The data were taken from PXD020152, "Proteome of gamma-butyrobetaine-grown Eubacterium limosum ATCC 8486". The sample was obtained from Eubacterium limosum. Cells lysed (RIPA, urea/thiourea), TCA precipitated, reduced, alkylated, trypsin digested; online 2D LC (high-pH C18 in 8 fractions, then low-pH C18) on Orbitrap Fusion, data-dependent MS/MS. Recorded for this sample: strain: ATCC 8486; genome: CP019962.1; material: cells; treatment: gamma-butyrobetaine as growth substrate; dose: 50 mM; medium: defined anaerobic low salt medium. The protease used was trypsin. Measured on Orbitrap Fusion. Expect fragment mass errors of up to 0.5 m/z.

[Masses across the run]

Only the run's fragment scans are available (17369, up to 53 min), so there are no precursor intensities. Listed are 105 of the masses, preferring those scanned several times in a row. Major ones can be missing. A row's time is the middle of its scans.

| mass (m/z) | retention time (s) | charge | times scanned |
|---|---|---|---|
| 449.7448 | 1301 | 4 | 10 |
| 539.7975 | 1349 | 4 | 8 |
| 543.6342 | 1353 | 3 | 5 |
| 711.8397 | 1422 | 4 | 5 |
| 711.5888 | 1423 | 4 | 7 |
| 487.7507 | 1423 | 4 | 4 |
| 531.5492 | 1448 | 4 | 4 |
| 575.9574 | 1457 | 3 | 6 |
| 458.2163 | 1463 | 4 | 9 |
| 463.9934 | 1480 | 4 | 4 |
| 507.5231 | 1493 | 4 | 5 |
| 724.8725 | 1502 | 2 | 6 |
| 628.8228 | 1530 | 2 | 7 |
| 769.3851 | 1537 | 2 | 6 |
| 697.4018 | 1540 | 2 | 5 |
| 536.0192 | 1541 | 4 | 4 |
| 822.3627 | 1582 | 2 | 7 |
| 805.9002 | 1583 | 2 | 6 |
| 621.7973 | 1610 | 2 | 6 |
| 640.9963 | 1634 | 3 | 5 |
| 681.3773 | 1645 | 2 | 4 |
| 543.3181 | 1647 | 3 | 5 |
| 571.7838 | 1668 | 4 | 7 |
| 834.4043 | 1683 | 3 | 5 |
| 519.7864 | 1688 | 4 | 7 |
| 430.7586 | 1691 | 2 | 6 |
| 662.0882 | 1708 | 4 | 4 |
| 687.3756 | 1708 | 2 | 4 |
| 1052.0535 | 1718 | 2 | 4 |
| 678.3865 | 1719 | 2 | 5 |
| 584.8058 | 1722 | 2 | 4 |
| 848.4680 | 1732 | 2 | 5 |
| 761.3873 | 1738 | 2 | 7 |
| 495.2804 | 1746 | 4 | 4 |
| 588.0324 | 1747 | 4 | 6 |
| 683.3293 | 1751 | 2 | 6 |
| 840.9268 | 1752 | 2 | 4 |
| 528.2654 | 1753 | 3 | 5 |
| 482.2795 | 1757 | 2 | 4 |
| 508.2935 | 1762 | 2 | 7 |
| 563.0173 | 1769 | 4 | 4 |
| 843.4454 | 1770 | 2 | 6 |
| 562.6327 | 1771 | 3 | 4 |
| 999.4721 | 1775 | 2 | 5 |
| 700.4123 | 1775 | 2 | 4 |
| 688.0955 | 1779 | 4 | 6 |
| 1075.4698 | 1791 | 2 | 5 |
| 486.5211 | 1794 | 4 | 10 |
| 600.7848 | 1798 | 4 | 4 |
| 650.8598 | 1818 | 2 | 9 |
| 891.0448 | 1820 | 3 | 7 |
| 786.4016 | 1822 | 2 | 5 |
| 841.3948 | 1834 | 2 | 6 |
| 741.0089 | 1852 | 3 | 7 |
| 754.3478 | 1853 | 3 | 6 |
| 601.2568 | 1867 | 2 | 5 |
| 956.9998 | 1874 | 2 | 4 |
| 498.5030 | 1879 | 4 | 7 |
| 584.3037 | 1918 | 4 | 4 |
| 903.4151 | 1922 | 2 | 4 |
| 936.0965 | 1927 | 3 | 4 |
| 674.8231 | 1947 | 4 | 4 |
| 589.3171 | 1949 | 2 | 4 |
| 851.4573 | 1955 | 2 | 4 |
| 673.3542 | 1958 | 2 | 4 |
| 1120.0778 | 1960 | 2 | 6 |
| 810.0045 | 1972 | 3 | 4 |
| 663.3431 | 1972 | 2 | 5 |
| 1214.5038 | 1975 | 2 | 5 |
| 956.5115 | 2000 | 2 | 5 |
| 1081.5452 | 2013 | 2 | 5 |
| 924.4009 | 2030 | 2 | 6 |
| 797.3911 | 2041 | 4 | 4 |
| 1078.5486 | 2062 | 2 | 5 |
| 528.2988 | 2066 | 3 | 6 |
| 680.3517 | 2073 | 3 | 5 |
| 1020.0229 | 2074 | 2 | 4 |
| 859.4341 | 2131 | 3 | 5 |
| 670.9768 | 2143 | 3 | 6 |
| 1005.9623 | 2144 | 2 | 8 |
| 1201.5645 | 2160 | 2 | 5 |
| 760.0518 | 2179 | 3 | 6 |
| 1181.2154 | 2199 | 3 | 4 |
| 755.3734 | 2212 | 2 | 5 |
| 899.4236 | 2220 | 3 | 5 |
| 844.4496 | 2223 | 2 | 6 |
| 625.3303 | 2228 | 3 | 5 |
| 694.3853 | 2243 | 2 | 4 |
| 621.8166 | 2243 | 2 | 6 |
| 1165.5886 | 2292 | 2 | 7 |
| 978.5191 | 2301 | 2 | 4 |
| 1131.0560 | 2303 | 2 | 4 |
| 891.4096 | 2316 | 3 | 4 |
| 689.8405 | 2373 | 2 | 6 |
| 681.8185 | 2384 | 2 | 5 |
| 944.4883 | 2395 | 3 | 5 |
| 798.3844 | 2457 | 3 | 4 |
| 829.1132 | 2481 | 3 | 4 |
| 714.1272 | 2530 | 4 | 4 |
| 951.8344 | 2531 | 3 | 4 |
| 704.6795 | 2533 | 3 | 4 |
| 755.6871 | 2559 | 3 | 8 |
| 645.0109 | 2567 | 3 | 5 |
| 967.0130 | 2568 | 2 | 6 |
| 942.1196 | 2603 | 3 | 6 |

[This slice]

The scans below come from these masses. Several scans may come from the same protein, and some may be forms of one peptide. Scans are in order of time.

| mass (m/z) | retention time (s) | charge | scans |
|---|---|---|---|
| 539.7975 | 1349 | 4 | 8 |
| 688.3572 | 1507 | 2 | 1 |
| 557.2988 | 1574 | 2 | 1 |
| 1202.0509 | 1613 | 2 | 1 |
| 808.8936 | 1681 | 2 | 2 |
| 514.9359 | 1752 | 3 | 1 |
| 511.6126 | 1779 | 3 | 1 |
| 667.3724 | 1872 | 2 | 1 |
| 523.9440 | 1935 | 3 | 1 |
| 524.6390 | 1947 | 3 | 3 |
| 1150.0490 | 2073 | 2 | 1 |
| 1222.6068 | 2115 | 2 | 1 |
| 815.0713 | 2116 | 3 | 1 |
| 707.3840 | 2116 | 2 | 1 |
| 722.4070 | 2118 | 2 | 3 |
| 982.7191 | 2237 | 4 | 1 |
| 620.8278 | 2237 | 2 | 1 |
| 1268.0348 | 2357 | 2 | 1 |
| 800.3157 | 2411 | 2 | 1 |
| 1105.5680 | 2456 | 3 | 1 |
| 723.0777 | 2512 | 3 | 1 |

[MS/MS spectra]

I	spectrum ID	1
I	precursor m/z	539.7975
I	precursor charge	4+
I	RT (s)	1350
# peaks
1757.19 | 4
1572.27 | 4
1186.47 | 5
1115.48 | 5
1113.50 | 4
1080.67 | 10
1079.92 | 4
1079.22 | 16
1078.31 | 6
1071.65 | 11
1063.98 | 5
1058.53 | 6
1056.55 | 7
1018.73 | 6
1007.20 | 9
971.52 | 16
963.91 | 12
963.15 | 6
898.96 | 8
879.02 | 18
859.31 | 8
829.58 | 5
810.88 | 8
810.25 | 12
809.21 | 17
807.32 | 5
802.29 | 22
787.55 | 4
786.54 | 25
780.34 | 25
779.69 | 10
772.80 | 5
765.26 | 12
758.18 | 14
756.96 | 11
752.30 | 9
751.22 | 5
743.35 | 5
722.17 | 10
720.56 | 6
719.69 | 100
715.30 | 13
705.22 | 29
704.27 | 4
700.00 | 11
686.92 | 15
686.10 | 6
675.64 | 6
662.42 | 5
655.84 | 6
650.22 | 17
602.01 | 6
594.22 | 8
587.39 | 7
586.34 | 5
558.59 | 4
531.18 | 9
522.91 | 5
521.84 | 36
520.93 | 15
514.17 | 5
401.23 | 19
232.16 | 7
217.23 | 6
Marked peaks: no assignments
First choice: no confident match

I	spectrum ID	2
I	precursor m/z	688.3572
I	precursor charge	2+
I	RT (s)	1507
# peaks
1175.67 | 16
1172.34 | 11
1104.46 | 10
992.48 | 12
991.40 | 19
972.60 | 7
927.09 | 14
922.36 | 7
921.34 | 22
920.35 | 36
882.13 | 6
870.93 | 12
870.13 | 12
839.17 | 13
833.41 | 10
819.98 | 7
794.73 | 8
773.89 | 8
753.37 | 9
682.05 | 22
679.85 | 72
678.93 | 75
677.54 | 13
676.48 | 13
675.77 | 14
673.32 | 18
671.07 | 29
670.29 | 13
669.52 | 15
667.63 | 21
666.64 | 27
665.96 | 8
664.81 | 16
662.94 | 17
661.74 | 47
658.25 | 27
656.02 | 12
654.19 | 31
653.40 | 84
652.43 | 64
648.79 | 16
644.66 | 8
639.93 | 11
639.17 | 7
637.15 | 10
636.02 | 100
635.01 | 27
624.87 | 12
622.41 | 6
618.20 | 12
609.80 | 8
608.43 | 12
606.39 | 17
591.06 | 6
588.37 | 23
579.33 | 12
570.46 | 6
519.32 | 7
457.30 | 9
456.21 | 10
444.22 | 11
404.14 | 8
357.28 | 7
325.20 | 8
Marked peaks:
404.14  y4
519.32  y5
606.39  y6
833.41  y8
920.35  y9
991.40  y10
1104.46  y11
1175.67  y12
456.21  b5
972.60  b10
753.37  b8-NH3
357.28  a4
588.37  y12 2+ or y6-H2O
678.93  prec-H2O 2+
921.34  y9 isotope
992.48  y10 isotope
First choice: VTAIASNLSDEAGK, probability 99%
Source protein: PHP domain-containing protein (B2M23_13265, A0AAC9QVE8)

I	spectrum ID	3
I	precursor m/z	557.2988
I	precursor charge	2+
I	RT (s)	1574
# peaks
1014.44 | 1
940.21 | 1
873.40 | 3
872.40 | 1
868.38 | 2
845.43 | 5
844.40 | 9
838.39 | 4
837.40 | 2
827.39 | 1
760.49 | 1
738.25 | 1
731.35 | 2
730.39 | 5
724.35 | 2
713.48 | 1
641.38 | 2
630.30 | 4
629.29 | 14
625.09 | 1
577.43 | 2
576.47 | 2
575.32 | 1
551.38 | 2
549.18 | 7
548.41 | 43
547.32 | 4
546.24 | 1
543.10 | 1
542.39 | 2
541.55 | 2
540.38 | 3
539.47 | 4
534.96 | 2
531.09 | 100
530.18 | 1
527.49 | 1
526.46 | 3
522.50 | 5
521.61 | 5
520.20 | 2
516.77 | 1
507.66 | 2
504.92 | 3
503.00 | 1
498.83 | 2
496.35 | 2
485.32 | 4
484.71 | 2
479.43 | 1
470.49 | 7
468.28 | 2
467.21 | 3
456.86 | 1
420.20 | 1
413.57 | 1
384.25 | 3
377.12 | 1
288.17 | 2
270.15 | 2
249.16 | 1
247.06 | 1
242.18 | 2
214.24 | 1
Marked peaks:
629.29  y5
730.39  y6
844.40  y7
384.25  b4
485.32  b5
467.21  b5-H2O
242.18  a3
548.41  prec-H2O 2+
630.30  y5 isotope
731.35  y6 isotope
845.43  y7 isotope
First choice: VGINTPDELR, probability 99%
Source protein: TfoX/Sxy family DNA transformation protein (B2M23_09015, A0A0U3GBA3)

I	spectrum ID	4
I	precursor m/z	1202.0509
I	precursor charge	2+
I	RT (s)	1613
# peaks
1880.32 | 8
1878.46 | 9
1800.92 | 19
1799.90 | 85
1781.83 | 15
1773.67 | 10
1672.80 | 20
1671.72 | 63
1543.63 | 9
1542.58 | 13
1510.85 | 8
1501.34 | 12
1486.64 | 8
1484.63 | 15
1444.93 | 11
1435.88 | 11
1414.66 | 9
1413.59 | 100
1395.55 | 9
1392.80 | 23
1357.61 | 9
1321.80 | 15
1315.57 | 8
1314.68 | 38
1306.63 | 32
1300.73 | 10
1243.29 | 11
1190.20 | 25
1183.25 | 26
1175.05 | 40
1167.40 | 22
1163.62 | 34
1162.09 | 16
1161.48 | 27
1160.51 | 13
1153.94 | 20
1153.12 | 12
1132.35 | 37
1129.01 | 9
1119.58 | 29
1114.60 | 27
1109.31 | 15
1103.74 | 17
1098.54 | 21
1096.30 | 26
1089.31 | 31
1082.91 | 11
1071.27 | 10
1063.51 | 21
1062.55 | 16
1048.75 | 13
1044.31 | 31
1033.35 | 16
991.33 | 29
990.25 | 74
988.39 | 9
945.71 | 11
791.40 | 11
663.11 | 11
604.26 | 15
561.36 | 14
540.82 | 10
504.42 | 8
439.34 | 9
Marked peaks:
604.26  y5
990.25  y8
1089.31  y9
1160.51  y10
1044.31  y18 2+
1114.60  b10
1314.68  b12
1413.59  b13
1542.58  b14
1671.72  b15
1799.90  b16
1773.67  y15-NH3
1395.55  b13-H2O
1781.83  b16-H2O
991.33  y8 isotope
1315.57  b12 isotope
1414.66  b13 isotope
1543.63  b14 isotope
1672.80  b15 isotope
1800.92  b16 isotope
First choice: TLTPISEEKDEAVEEQPTEEE, probability 99%
Source protein: Biotin--acetyl-CoA-carboxylase ligase (B2M23_06160, A0AAC9QSV8)

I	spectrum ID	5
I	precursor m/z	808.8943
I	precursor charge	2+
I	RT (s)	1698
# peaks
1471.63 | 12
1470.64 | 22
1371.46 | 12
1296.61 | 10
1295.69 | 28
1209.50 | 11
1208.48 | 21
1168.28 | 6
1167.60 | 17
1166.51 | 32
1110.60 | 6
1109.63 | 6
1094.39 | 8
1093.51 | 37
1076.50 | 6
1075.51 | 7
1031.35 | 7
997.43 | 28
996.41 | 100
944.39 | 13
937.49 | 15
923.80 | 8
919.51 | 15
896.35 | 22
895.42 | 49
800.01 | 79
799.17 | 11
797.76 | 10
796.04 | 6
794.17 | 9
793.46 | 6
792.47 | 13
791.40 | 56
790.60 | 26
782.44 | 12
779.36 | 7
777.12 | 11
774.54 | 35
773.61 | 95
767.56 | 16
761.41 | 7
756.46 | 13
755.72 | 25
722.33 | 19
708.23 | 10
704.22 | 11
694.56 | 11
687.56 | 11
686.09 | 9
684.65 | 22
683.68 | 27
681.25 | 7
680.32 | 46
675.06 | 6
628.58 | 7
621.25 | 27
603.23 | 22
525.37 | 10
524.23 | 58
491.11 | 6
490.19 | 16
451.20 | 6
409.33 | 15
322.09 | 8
Marked peaks:
409.33  y3
524.23  y4
680.32  y6
895.42  y8
996.41  y9
1109.63  y10
1166.51  y11
1295.69  y12
322.09  b3
451.20  b4
621.25  b6
722.33  b7
937.49  b9
1093.51  b11
1208.48  b12
1371.46  b13
1470.64  b14
756.46  y14-H2O 2+
490.19  b5-H2O
603.23  b6-H2O
704.22  b7-H2O
1075.51  b11-H2O
791.40  y7-NH3 or b8-H2O
800.01  prec-H2O 2+
525.37  y4 isotope
681.25  y6 isotope
896.35  y8 isotope
997.43  y9 isotope
1094.39  b11 isotope
1167.60  y11 isotope
1209.50  b12 isotope
1296.61  y12 isotope
1471.63  b14 isotope
First choice: SYAEGLTSQGVDYVK, probability 99%
Source protein: Cell division protein FtsX (ftsX, A0ABT5UR50)

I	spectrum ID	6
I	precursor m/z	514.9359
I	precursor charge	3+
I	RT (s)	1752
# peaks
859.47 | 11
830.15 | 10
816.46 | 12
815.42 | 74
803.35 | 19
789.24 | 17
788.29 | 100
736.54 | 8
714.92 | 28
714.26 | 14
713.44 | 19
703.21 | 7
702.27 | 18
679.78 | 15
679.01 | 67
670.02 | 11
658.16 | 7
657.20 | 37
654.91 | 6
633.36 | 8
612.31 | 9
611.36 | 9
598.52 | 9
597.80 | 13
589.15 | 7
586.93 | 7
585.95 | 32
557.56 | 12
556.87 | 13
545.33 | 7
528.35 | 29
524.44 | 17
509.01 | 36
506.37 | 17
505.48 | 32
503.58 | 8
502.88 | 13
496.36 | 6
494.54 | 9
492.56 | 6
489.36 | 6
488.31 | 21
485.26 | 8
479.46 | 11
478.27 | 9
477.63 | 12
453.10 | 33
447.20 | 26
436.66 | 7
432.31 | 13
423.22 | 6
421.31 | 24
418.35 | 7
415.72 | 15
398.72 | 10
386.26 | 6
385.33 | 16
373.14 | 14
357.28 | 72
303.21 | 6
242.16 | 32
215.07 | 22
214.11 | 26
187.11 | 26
Marked peaks:
303.21  y3
432.31  y4
545.33  y5
713.44  y7
357.28  y7 2+
421.31  y8 2+
478.27  y9 2+
585.95  y11 2+
679.01  y12 2+
453.10  y12 3+
736.54  y13 2+
187.11  b2
373.14  b3
488.31  b4
589.15  b5
702.27  b6
415.72  b7 2+
214.11  y2-H2O
528.35  y10 2+ or y5-NH3
509.01  prec-H2O 3+
489.36  b4 isotope
703.21  b6 isotope
First choice: ADWDTLKPALEAGR, probability 99%
Source protein: Methyltransferase (B2M23_05575, A0AAC9QSS3)

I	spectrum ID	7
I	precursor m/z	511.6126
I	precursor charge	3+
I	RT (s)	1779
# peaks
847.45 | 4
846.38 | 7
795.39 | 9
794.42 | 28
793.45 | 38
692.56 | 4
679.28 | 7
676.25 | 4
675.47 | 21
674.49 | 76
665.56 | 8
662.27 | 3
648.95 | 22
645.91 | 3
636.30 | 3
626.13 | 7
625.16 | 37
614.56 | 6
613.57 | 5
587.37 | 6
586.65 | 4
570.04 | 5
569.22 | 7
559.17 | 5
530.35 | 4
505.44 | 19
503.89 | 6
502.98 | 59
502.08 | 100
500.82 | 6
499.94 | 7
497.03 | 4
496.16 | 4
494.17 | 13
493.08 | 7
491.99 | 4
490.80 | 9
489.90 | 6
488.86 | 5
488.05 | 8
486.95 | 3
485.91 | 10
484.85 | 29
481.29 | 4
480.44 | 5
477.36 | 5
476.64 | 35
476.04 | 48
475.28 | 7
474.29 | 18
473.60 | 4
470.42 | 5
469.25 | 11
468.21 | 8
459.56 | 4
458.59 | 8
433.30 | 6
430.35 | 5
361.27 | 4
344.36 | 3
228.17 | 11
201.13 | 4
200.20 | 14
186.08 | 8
Marked peaks:
361.27  y2
474.29  y3
587.37  y4
846.38  y7
488.05  y8 2+
186.08  b2
430.35  b8 2+
530.35  b10 2+
665.56  y11-H2O 2+
674.49  y5 or y11 2+
475.28  y3 isotope
847.45  y7 isotope
First choice: GKPLYQGN(+0.98)SILWR, probability 90%
Source protein: Methyltransferase (B2M23_05575, A0AAC9QSS3)

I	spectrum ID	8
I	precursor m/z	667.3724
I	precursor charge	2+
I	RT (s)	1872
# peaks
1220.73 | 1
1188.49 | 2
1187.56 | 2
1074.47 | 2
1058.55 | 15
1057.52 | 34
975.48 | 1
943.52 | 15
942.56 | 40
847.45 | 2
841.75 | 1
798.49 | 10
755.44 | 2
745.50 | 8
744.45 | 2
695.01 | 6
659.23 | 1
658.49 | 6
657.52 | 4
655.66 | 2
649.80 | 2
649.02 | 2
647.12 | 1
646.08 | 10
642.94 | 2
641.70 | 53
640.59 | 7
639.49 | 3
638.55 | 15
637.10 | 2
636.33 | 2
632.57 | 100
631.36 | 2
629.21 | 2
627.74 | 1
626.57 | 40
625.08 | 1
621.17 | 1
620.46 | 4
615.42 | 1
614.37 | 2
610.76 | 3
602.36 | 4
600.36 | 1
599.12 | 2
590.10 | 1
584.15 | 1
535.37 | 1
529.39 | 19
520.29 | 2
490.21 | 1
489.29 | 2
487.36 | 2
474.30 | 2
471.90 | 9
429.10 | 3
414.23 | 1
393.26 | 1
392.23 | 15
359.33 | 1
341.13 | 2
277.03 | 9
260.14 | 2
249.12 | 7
Marked peaks:
487.36  y4
657.52  y6
744.45  y7
942.56  y9
471.90  y9 2+
1057.52  y10
529.39  y10 2+
610.76  y11 2+
277.03  b2
392.23  b3
489.29  b4
1187.56  b11
341.13  y3-H2O
249.12  a2
658.49  prec-H2O 2+
393.26  b3 isotope
943.52  y9 isotope
1058.55  y10 isotope
1188.49  b11 isotope
First choice: IYDPTSGLQVLK, probability 99%
Source protein: Glycosyltransferase 2-like domain-containing protein (B2M23_07295, A0AAC9QTI8)

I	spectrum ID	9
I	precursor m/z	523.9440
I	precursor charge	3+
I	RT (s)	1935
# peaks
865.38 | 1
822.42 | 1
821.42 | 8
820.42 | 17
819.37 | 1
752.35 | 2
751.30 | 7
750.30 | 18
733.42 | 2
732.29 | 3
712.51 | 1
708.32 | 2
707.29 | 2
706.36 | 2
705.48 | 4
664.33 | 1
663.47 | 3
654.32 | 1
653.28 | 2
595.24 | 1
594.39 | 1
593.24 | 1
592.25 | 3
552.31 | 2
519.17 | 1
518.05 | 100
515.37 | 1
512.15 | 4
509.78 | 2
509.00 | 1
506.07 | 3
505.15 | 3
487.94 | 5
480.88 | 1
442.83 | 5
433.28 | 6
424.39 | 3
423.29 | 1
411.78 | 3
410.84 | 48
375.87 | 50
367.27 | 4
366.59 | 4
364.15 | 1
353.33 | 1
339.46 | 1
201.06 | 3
Marked peaks:
750.30  y6
375.87  y6 2+
865.38  y7
433.28  y7 2+
592.25  b5
705.48  b6
820.42  b7
410.84  b7 2+
509.78  b9 2+
732.29  y6-H2O
663.47  y11-H2O 2+
518.05  prec-H2O 3+
593.24  b5 isotope
706.36  b6 isotope
733.42  y6-H2O isotope
751.30  y6 isotope
821.42  b7 isotope
First choice: IIHIDIDPTEFEK, probability 99%
Source protein: Acetolactate synthase (B2M23_20170, A0AAC9W527)

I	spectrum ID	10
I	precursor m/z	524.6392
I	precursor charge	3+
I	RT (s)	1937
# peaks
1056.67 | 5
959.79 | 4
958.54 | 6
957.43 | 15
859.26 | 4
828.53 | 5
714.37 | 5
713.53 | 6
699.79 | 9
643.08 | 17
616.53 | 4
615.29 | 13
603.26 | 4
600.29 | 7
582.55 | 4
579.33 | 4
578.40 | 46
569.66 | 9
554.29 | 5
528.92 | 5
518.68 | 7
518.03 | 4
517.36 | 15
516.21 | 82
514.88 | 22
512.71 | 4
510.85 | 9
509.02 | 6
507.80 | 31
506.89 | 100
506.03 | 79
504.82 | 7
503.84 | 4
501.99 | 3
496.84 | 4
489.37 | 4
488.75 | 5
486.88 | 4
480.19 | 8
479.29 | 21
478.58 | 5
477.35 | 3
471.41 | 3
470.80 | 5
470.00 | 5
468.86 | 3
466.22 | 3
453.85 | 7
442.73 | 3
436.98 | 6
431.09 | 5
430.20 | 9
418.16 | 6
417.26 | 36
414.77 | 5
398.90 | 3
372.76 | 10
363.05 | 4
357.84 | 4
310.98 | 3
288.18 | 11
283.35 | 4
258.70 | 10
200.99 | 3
Marked peaks:
288.18  y2
417.26  y3
516.21  y4
258.70  y4 2+
615.29  y5
372.76  y6 2+
430.20  y7 2+
486.88  y8 2+
600.29  b6
828.53  b8
414.77  b8 2+
957.43  b9
479.29  b9 2+
1056.67  b10
578.40  b11 2+
643.08  b12 2+
699.79  b13 2+
569.66  b11-H2O 2+ or b11-NH3 2+
418.16  y3 isotope
517.36  y4 isotope
958.54  b9 isotope
First choice: KGVTLTIDEVVELR, probability 99%
Source protein: PC4/YdbC family ssDNA-binding protein (B2M23_20040, A0AAC9QYF4)

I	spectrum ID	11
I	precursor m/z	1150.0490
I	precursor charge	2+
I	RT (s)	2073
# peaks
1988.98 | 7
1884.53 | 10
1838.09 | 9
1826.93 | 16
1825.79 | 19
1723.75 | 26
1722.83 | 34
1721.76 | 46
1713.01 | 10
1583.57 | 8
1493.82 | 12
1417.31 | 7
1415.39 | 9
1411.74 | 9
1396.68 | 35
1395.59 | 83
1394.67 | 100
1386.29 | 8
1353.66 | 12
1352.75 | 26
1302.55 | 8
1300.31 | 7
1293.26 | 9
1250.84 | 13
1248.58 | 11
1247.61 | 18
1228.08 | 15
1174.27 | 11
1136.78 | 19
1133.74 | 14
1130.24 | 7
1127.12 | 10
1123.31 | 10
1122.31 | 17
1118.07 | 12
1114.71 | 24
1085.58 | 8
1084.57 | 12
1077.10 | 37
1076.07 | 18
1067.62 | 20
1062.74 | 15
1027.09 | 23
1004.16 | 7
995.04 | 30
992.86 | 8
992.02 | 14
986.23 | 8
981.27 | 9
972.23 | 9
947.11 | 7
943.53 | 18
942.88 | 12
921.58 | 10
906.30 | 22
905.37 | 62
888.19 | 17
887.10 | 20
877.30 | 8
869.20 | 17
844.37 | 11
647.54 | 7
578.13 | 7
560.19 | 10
Marked peaks:
1394.67  y12
1493.82  y13
1721.76  y15
942.88  y16 2+
578.13  b5
905.37  b8
1130.24  b11
1583.57  b15
1713.01  b16
1825.79  b17
1988.98  b18
995.04  b18 2+
560.19  b5-H2O
877.30  a8
906.30  b8 isotope
1395.59  y12 isotope
1722.83  y15 isotope
1826.93  b17 isotope
First choice: EEGVYPMVPAGKPIDEIYYE, probability 99%
Source protein: Acetolactate synthase (B2M23_20170, A0AAC9W527)

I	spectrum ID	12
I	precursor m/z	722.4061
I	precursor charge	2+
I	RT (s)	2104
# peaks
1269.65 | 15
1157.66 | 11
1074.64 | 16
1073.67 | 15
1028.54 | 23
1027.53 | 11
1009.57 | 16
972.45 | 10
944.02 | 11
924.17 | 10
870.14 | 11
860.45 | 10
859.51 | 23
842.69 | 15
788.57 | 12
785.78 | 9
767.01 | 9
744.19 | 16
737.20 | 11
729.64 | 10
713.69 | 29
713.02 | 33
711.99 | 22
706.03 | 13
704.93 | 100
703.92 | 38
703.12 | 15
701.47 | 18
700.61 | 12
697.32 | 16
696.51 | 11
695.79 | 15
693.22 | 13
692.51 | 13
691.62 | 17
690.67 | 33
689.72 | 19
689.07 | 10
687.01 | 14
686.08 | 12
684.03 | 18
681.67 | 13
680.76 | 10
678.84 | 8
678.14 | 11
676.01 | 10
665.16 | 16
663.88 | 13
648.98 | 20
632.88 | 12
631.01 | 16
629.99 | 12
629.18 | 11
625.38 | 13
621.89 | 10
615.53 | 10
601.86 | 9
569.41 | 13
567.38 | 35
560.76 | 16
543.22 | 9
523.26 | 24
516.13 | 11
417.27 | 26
Against scan 10, this peptide measures about 128.10 Da lighter. Recurring here: scan 10's y3, y4 and y5.
Marked peaks:
417.27  y3
516.13  y4
615.53  y5
859.51  y7
972.45  y8
1073.67  y9
1027.53  b10
1269.65  b12
567.38  b6-H2O
1009.57  b10-H2O
713.02  prec-H2O 2+
860.45  y7 isotope
First choice: GVTLTIDEVVELR, probability 99%
Source protein: PC4/YdbC family ssDNA-binding protein (B2M23_20040, A0AAC9QYF4)

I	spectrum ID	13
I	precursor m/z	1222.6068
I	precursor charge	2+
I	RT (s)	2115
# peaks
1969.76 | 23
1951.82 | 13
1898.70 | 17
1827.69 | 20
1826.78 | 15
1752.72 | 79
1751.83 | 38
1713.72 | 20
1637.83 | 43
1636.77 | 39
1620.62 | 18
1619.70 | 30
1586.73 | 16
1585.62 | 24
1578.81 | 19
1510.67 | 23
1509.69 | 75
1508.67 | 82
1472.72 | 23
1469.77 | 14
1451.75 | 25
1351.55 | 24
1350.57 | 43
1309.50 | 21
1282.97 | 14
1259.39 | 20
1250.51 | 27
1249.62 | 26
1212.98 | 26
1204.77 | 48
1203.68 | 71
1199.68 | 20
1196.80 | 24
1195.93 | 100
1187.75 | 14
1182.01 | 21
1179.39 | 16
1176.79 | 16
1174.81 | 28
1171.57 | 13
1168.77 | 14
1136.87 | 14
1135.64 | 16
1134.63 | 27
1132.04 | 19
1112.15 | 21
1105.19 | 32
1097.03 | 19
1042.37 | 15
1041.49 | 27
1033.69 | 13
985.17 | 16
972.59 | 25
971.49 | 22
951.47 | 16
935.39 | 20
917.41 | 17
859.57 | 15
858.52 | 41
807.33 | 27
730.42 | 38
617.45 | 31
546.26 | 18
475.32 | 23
Marked peaks:
475.32  y5
546.26  y6
617.45  y7
730.42  y8
858.52  y9
971.49  y10
1134.63  y11
1249.62  y12
1350.57  y13
1451.75  y14
1508.67  y15
1636.77  y16
1751.83  y17
1041.49  y20 2+
1105.19  y21 2+
807.33  b7
935.39  b8
1309.50  b12
1472.72  b13
1585.62  b14
1713.72  b15
1826.78  b16
917.41  b8-H2O
1951.82  b18-NH3
1212.98  prec-H2O 2+
859.57  y9 isotope
1135.64  y11 isotope
1351.55  y13 isotope
1509.69  y15 isotope
1586.73  b14 isotope
1637.83  y16 isotope
1827.69  b16 isotope
First choice: YAQTDLDQGTTDYLQLAAASGIK as its M+1 isotope, probability 99%
Source protein: Acetolactate synthase (B2M23_20170, A0AAC9W527)

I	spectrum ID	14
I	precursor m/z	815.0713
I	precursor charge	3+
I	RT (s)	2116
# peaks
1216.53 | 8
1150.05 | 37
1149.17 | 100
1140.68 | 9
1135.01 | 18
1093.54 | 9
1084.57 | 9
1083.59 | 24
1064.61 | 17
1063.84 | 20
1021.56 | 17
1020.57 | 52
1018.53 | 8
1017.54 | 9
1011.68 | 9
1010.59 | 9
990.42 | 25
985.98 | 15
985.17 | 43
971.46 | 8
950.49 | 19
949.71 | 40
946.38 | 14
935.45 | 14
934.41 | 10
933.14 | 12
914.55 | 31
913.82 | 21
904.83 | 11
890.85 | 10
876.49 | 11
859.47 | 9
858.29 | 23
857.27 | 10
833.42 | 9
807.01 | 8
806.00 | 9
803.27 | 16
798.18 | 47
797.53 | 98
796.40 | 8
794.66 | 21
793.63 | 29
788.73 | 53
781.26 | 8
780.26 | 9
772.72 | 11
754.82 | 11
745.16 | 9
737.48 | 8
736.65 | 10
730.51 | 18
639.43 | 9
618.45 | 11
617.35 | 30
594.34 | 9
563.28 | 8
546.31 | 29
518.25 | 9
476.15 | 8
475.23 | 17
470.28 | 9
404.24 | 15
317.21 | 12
Marked peaks:
317.21  y3
404.24  y4
475.23  y5
546.31  y6
617.35  y7
730.51  y8
858.29  y9
971.46  y10
754.82  y15 2+
876.49  y17 2+
933.14  y18 2+
990.42  y19 2+
1140.68  y22 2+
935.45  b8
1093.54  b10
793.63  b14 2+
857.27  b15 2+
913.82  b16 2+
949.71  b17 2+
985.17  b18 2+
1020.57  b19 2+
1149.17  b22 2+
1011.68  b19-H2O 2+
1083.59  b21-H2O 2+
618.45  y7 isotope
859.47  y9 isotope
First choice: YAQTDLDQGTTDYLQLAAASGIK, probability 99%
Source protein: Acetolactate synthase (B2M23_20170, A0AAC9W527)

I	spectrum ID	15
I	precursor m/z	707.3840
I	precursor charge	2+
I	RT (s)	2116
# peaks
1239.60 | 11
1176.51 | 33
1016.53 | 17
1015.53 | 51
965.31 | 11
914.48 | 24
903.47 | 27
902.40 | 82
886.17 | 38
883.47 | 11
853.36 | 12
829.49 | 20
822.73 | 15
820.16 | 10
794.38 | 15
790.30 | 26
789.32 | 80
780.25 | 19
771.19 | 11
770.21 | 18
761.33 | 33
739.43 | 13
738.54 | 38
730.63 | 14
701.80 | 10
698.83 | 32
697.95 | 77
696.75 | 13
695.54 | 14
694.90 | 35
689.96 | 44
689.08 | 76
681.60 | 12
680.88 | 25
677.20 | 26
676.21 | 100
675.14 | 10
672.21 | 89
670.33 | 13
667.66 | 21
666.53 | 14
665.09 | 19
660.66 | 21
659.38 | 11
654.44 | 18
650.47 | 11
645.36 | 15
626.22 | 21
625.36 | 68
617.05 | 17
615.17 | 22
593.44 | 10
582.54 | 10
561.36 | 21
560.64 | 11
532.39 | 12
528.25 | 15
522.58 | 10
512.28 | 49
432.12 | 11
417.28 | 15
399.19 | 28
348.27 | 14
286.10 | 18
Marked peaks:
432.12  y3
561.36  y4
676.21  y5
789.32  y6
902.40  y7
1015.53  y8
593.44  y10 2+
286.10  b3
399.19  b4
512.28  b5
625.36  b6
738.54  b7
853.36  b8
1239.60  b11
697.95  prec-H2O 2+
626.22  b6 isotope
677.20  y5 isotope
739.43  b7 isotope
790.30  y6 isotope
903.47  y7 isotope
1016.53  y8 isotope
First choice: DLGLLIIDEEQR, probability 99%
Source protein: Transcription-repair-coupling factor (mfd, A0ABT5UUY4)

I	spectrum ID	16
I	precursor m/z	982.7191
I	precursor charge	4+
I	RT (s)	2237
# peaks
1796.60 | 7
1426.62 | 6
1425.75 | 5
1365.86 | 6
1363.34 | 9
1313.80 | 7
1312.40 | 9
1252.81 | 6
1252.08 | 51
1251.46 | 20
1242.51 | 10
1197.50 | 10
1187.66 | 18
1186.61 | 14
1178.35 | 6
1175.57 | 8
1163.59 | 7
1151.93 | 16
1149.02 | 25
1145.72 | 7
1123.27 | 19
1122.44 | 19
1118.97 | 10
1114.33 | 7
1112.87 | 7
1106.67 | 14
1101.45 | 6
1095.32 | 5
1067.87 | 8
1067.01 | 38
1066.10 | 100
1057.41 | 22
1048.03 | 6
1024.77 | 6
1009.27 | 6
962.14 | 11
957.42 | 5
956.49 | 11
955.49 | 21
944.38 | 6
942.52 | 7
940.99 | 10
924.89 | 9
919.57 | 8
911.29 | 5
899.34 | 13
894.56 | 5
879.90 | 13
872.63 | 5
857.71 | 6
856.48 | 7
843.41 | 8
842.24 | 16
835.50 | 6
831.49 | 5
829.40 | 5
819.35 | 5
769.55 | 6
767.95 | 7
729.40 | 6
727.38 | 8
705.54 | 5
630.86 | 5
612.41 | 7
Marked peaks: no assignments
First choice: no peptide assigned

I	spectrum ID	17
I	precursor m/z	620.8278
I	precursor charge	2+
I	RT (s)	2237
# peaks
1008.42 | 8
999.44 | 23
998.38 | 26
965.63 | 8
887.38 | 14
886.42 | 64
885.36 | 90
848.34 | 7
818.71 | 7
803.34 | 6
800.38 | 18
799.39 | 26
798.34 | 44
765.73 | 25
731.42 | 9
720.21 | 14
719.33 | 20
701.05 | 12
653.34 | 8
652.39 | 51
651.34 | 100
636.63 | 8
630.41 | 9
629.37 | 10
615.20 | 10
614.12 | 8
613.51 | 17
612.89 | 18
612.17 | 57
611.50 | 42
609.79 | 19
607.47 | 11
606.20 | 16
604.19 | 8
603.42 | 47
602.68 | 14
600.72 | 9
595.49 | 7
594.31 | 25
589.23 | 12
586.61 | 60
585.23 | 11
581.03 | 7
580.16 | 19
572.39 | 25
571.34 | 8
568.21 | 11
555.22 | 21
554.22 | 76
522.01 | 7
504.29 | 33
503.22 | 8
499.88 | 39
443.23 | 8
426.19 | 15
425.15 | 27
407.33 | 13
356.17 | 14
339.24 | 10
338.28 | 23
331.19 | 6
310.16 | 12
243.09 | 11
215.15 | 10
Marked peaks:
504.29  y4
651.34  y5
798.34  y6
885.36  y7
998.38  y8
499.88  y8 2+
243.09  b2
356.17  b3
443.23  b4
338.28  b3-H2O
425.15  b4-H2O
572.39  b5-H2O
719.33  b6-H2O
848.34  b7-H2O
215.15  a2
612.17  prec-H2O 2+
652.39  y5 isotope
799.39  y6 isotope
886.42  y7 isotope
First choice: EIISFFEDLK, probability 99%
Source protein: Transcription-repair-coupling factor (mfd, A0ABT5UUY4)

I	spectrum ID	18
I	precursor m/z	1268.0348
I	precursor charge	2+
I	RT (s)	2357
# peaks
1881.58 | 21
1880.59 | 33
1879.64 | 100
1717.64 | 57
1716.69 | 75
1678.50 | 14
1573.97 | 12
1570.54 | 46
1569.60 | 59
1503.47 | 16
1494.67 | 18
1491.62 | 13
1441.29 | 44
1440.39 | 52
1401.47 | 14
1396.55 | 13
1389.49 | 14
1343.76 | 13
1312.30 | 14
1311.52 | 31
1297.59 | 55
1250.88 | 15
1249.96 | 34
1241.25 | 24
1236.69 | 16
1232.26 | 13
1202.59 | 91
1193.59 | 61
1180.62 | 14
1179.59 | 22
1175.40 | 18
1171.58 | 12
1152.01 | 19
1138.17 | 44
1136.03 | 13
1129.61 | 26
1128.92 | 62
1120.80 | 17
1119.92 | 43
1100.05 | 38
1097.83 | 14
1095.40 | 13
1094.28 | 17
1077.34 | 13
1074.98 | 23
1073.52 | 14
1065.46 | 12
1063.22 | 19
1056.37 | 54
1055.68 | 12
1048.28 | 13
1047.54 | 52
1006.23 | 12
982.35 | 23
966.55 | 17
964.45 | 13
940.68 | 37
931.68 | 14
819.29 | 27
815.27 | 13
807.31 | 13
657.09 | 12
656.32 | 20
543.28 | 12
Marked peaks:
656.32  y5
819.29  y6
1095.40  y8
1065.46  b9
1311.52  b11
1569.60  b13
1716.69  b14
1879.64  b15
1056.37  b17 2+
1138.17  b18 2+
1202.59  b19 2+
1077.34  y8-H2O
1570.54  b13 isotope
1717.64  b14 isotope
1880.59  b15 isotope
First choice: YALDESTREDMEEFYMTYEL, probability 99%
Source protein: TfoX/Sxy family DNA transformation protein (B2M23_09015, A0A0U3GBA3)

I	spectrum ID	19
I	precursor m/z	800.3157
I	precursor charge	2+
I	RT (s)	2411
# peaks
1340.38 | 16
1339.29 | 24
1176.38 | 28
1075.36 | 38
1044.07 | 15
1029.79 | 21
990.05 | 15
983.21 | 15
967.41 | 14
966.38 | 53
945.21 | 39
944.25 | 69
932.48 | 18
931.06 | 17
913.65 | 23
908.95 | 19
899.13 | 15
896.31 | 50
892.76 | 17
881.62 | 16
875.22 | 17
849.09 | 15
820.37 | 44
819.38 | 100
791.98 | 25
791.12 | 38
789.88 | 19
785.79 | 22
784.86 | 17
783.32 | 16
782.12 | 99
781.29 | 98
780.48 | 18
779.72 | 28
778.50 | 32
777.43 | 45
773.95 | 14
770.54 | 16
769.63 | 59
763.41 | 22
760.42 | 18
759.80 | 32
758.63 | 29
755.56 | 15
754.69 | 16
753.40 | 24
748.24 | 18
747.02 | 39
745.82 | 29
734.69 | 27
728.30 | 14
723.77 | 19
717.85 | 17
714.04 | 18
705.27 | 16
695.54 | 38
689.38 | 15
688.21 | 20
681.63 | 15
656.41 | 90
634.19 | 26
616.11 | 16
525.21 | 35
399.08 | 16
Relative to scan 18, the neutral mass is about 935.44 Da lighter. Recurring here: that scan's y5 and y6. Shifted by that mass: that scan's b13 to 634.19 (b5 here), b14 to 781.29 (b6 here), b15 to 944.25 (b7 here).
Marked peaks:
525.21  y4
656.41  y5
819.38  y6
966.38  y7
634.19  b5
781.29  b6
944.25  b7
1075.36  b8
1176.38  b9
616.11  b5-H2O
791.12  prec-H2O 2+
820.37  y6 isotope
945.21  b7 isotope
967.41  y7 isotope
First choice: EDMEEFYMTYEL, probability 99%
Source protein: TfoX/Sxy family DNA transformation protein (B2M23_09015, A0A0U3GBA3)

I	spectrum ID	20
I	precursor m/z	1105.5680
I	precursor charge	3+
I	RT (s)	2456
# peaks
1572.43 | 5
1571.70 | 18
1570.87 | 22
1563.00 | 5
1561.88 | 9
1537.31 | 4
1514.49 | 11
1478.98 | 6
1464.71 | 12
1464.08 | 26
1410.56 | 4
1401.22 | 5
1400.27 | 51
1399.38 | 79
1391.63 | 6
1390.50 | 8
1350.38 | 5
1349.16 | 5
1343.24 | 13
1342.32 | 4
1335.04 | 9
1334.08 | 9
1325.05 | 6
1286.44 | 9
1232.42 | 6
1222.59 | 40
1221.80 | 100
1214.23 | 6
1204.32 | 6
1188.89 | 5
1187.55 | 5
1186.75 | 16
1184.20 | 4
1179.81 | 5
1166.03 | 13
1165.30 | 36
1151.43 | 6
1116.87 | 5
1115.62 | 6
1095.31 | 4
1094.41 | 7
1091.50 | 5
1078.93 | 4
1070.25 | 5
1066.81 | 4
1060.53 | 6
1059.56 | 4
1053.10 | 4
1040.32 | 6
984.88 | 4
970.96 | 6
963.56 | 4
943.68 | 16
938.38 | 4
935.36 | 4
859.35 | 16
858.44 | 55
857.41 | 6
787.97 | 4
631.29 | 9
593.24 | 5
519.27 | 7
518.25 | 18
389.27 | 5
Marked peaks:
389.27  y3
518.25  y4
631.29  y5
1059.56  y19 2+
1115.62  b21 2+
1186.75  b23 2+
1221.80  b24 2+
1286.44  b25 2+
1399.38  b27 2+
1464.08  b28 2+
1514.49  b29 2+
1570.87  b30 2+
963.56  b10-H2O
1561.88  b30-H2O 2+
943.68  y8 or b18 2+
1334.08  b26-NH3 2+ or b26-H2O 2+
519.27  y4 isotope
First choice: ELVVGAVNAQTDKDPDAYVDEAAAQILETIR, probability 99%
Source protein: Hydantoinase/oxoprolinase family protein (PTZ04_09975, A0ABT5UNR7)

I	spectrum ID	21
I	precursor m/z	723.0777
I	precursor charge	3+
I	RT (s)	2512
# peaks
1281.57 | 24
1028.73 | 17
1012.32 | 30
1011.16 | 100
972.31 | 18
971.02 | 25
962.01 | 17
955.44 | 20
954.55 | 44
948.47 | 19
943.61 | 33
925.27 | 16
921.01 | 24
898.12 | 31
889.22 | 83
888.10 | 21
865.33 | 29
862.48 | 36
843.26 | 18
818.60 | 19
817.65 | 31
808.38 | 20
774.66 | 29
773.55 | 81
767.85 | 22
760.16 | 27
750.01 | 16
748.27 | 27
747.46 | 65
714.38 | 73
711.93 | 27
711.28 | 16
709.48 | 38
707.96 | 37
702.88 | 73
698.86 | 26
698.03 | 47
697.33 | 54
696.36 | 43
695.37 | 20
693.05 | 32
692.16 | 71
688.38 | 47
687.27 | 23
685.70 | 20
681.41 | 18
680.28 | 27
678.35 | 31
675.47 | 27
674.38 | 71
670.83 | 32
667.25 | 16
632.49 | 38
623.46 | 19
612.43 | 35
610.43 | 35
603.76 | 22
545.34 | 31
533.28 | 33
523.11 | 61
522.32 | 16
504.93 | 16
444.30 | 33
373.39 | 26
Marked peaks:
373.39  y3
444.30  y4
545.34  y5
674.38  y6
773.55  y7
943.61  y9
523.11  y10 2+
685.70  y13 2+
750.01  y14 2+
865.33  y16 2+
971.02  y18 2+
1281.57  b12
698.03  b13 2+
747.46  b14 2+
862.48  b16 2+
898.12  b17 2+
954.55  b18 2+
1011.16  b19 2+
632.49  b12-H2O 2+
889.22  b17-H2O 2+
675.47  y6 isotope
774.66  y7 isotope
First choice: ILLVDDEPDITGLVETALIK, probability 99%
Source protein: Stage 0 sporulation protein A homolog (B2M23_02720, A0AAC9QRP6)

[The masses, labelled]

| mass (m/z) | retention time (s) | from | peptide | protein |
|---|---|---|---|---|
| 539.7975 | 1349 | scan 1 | unlabelled | - |
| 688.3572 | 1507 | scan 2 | VTAIASNLSDEAGK | PHP domain-containing protein (A0AAC9QVE8) |
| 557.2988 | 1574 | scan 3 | VGINTPDELR | TfoX/Sxy family DNA transformation protein (A0A0U3GBA3) |
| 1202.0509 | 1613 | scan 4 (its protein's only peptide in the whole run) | TLTPISEEKDEAVEEQPTEEE | Biotin--acetyl-CoA-carboxylase ligase (A0AAC9QSV8) (rests on one peptide) |
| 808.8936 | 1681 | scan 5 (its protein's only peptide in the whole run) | SYAEGLTSQGVDYVK | ftsX (rests on one peptide) |
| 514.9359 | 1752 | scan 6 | ADWDTLKPALEAGR | Methyltransferase (A0AAC9QSS3) |
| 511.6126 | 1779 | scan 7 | GKPLYQGN(+0.98)SILWR | Methyltransferase (A0AAC9QSS3) |
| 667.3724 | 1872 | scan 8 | IYDPTSGLQVLK | Glycosyltransferase 2-like domain-containing protein (A0AAC9QTI8) |
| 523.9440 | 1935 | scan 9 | IIHIDIDPTEFEK | Acetolactate synthase (A0AAC9W527) |
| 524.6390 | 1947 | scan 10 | KGVTLTIDEVVELR | PC4/YdbC family ssDNA-binding protein (A0AAC9QYF4) |
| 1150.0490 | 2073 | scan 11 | EEGVYPMVPAGKPIDEIYYE | Acetolactate synthase (A0AAC9W527) |
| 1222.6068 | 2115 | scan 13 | YAQTDLDQGTTDYLQLAAASGIK as its M+1 isotope | Acetolactate synthase (A0AAC9W527) |
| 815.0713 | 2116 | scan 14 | YAQTDLDQGTTDYLQLAAASGIK | Acetolactate synthase (A0AAC9W527) |
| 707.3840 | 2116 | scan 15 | DLGLLIIDEEQR | mfd |
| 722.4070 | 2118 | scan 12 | GVTLTIDEVVELR | PC4/YdbC family ssDNA-binding protein (A0AAC9QYF4) |
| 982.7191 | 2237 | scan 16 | unlabelled | - |
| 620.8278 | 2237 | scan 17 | EIISFFEDLK | mfd |
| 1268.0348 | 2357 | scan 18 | YALDESTREDMEEFYMTYEL | TfoX/Sxy family DNA transformation protein (A0A0U3GBA3) |
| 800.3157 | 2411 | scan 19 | EDMEEFYMTYEL | TfoX/Sxy family DNA transformation protein (A0A0U3GBA3) |
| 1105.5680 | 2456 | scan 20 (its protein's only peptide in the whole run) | ELVVGAVNAQTDKDPDAYVDEAAAQILETIR | Hydantoinase/oxoprolinase family protein (A0ABT5UNR7) (rests on one peptide) |
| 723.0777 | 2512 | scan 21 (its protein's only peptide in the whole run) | ILLVDDEPDITGLVETALIK | Stage 0 sporulation protein A homolog (A0AAC9QRP6) (rests on one peptide) |

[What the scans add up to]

- Scans 3, 18 and 19: 3 peptides of TfoX/Sxy family DNA transformation protein (B2M23_09015, A0A0U3GBA3). These scans cover residues 27-36 and 73-92 of its 92 residues.
- Scans 6 and 7: 2 peptides of Methyltransferase (B2M23_05575, A0AAC9QSS3). These scans cover residues 95-107 and 112-125 of its 518 residues.
- Scans 9, 11, 13 and 14: 3 peptides of Acetolactate synthase (B2M23_20170, A0AAC9W527). These scans cover residues 301-313, 481-503 and 536-555 of its 555 residues.
- Scans 10 and 12: 2 peptides of PC4/YdbC family ssDNA-binding protein (B2M23_20040, A0AAC9QYF4). These scans cover residues 51-64 of its 72 residues.
- Scans 15 and 17: 2 peptides of Transcription-repair-coupling factor (mfd, A0ABT5UUY4). These scans cover residues 719-730 and 1131-1140 of its 1140 residues.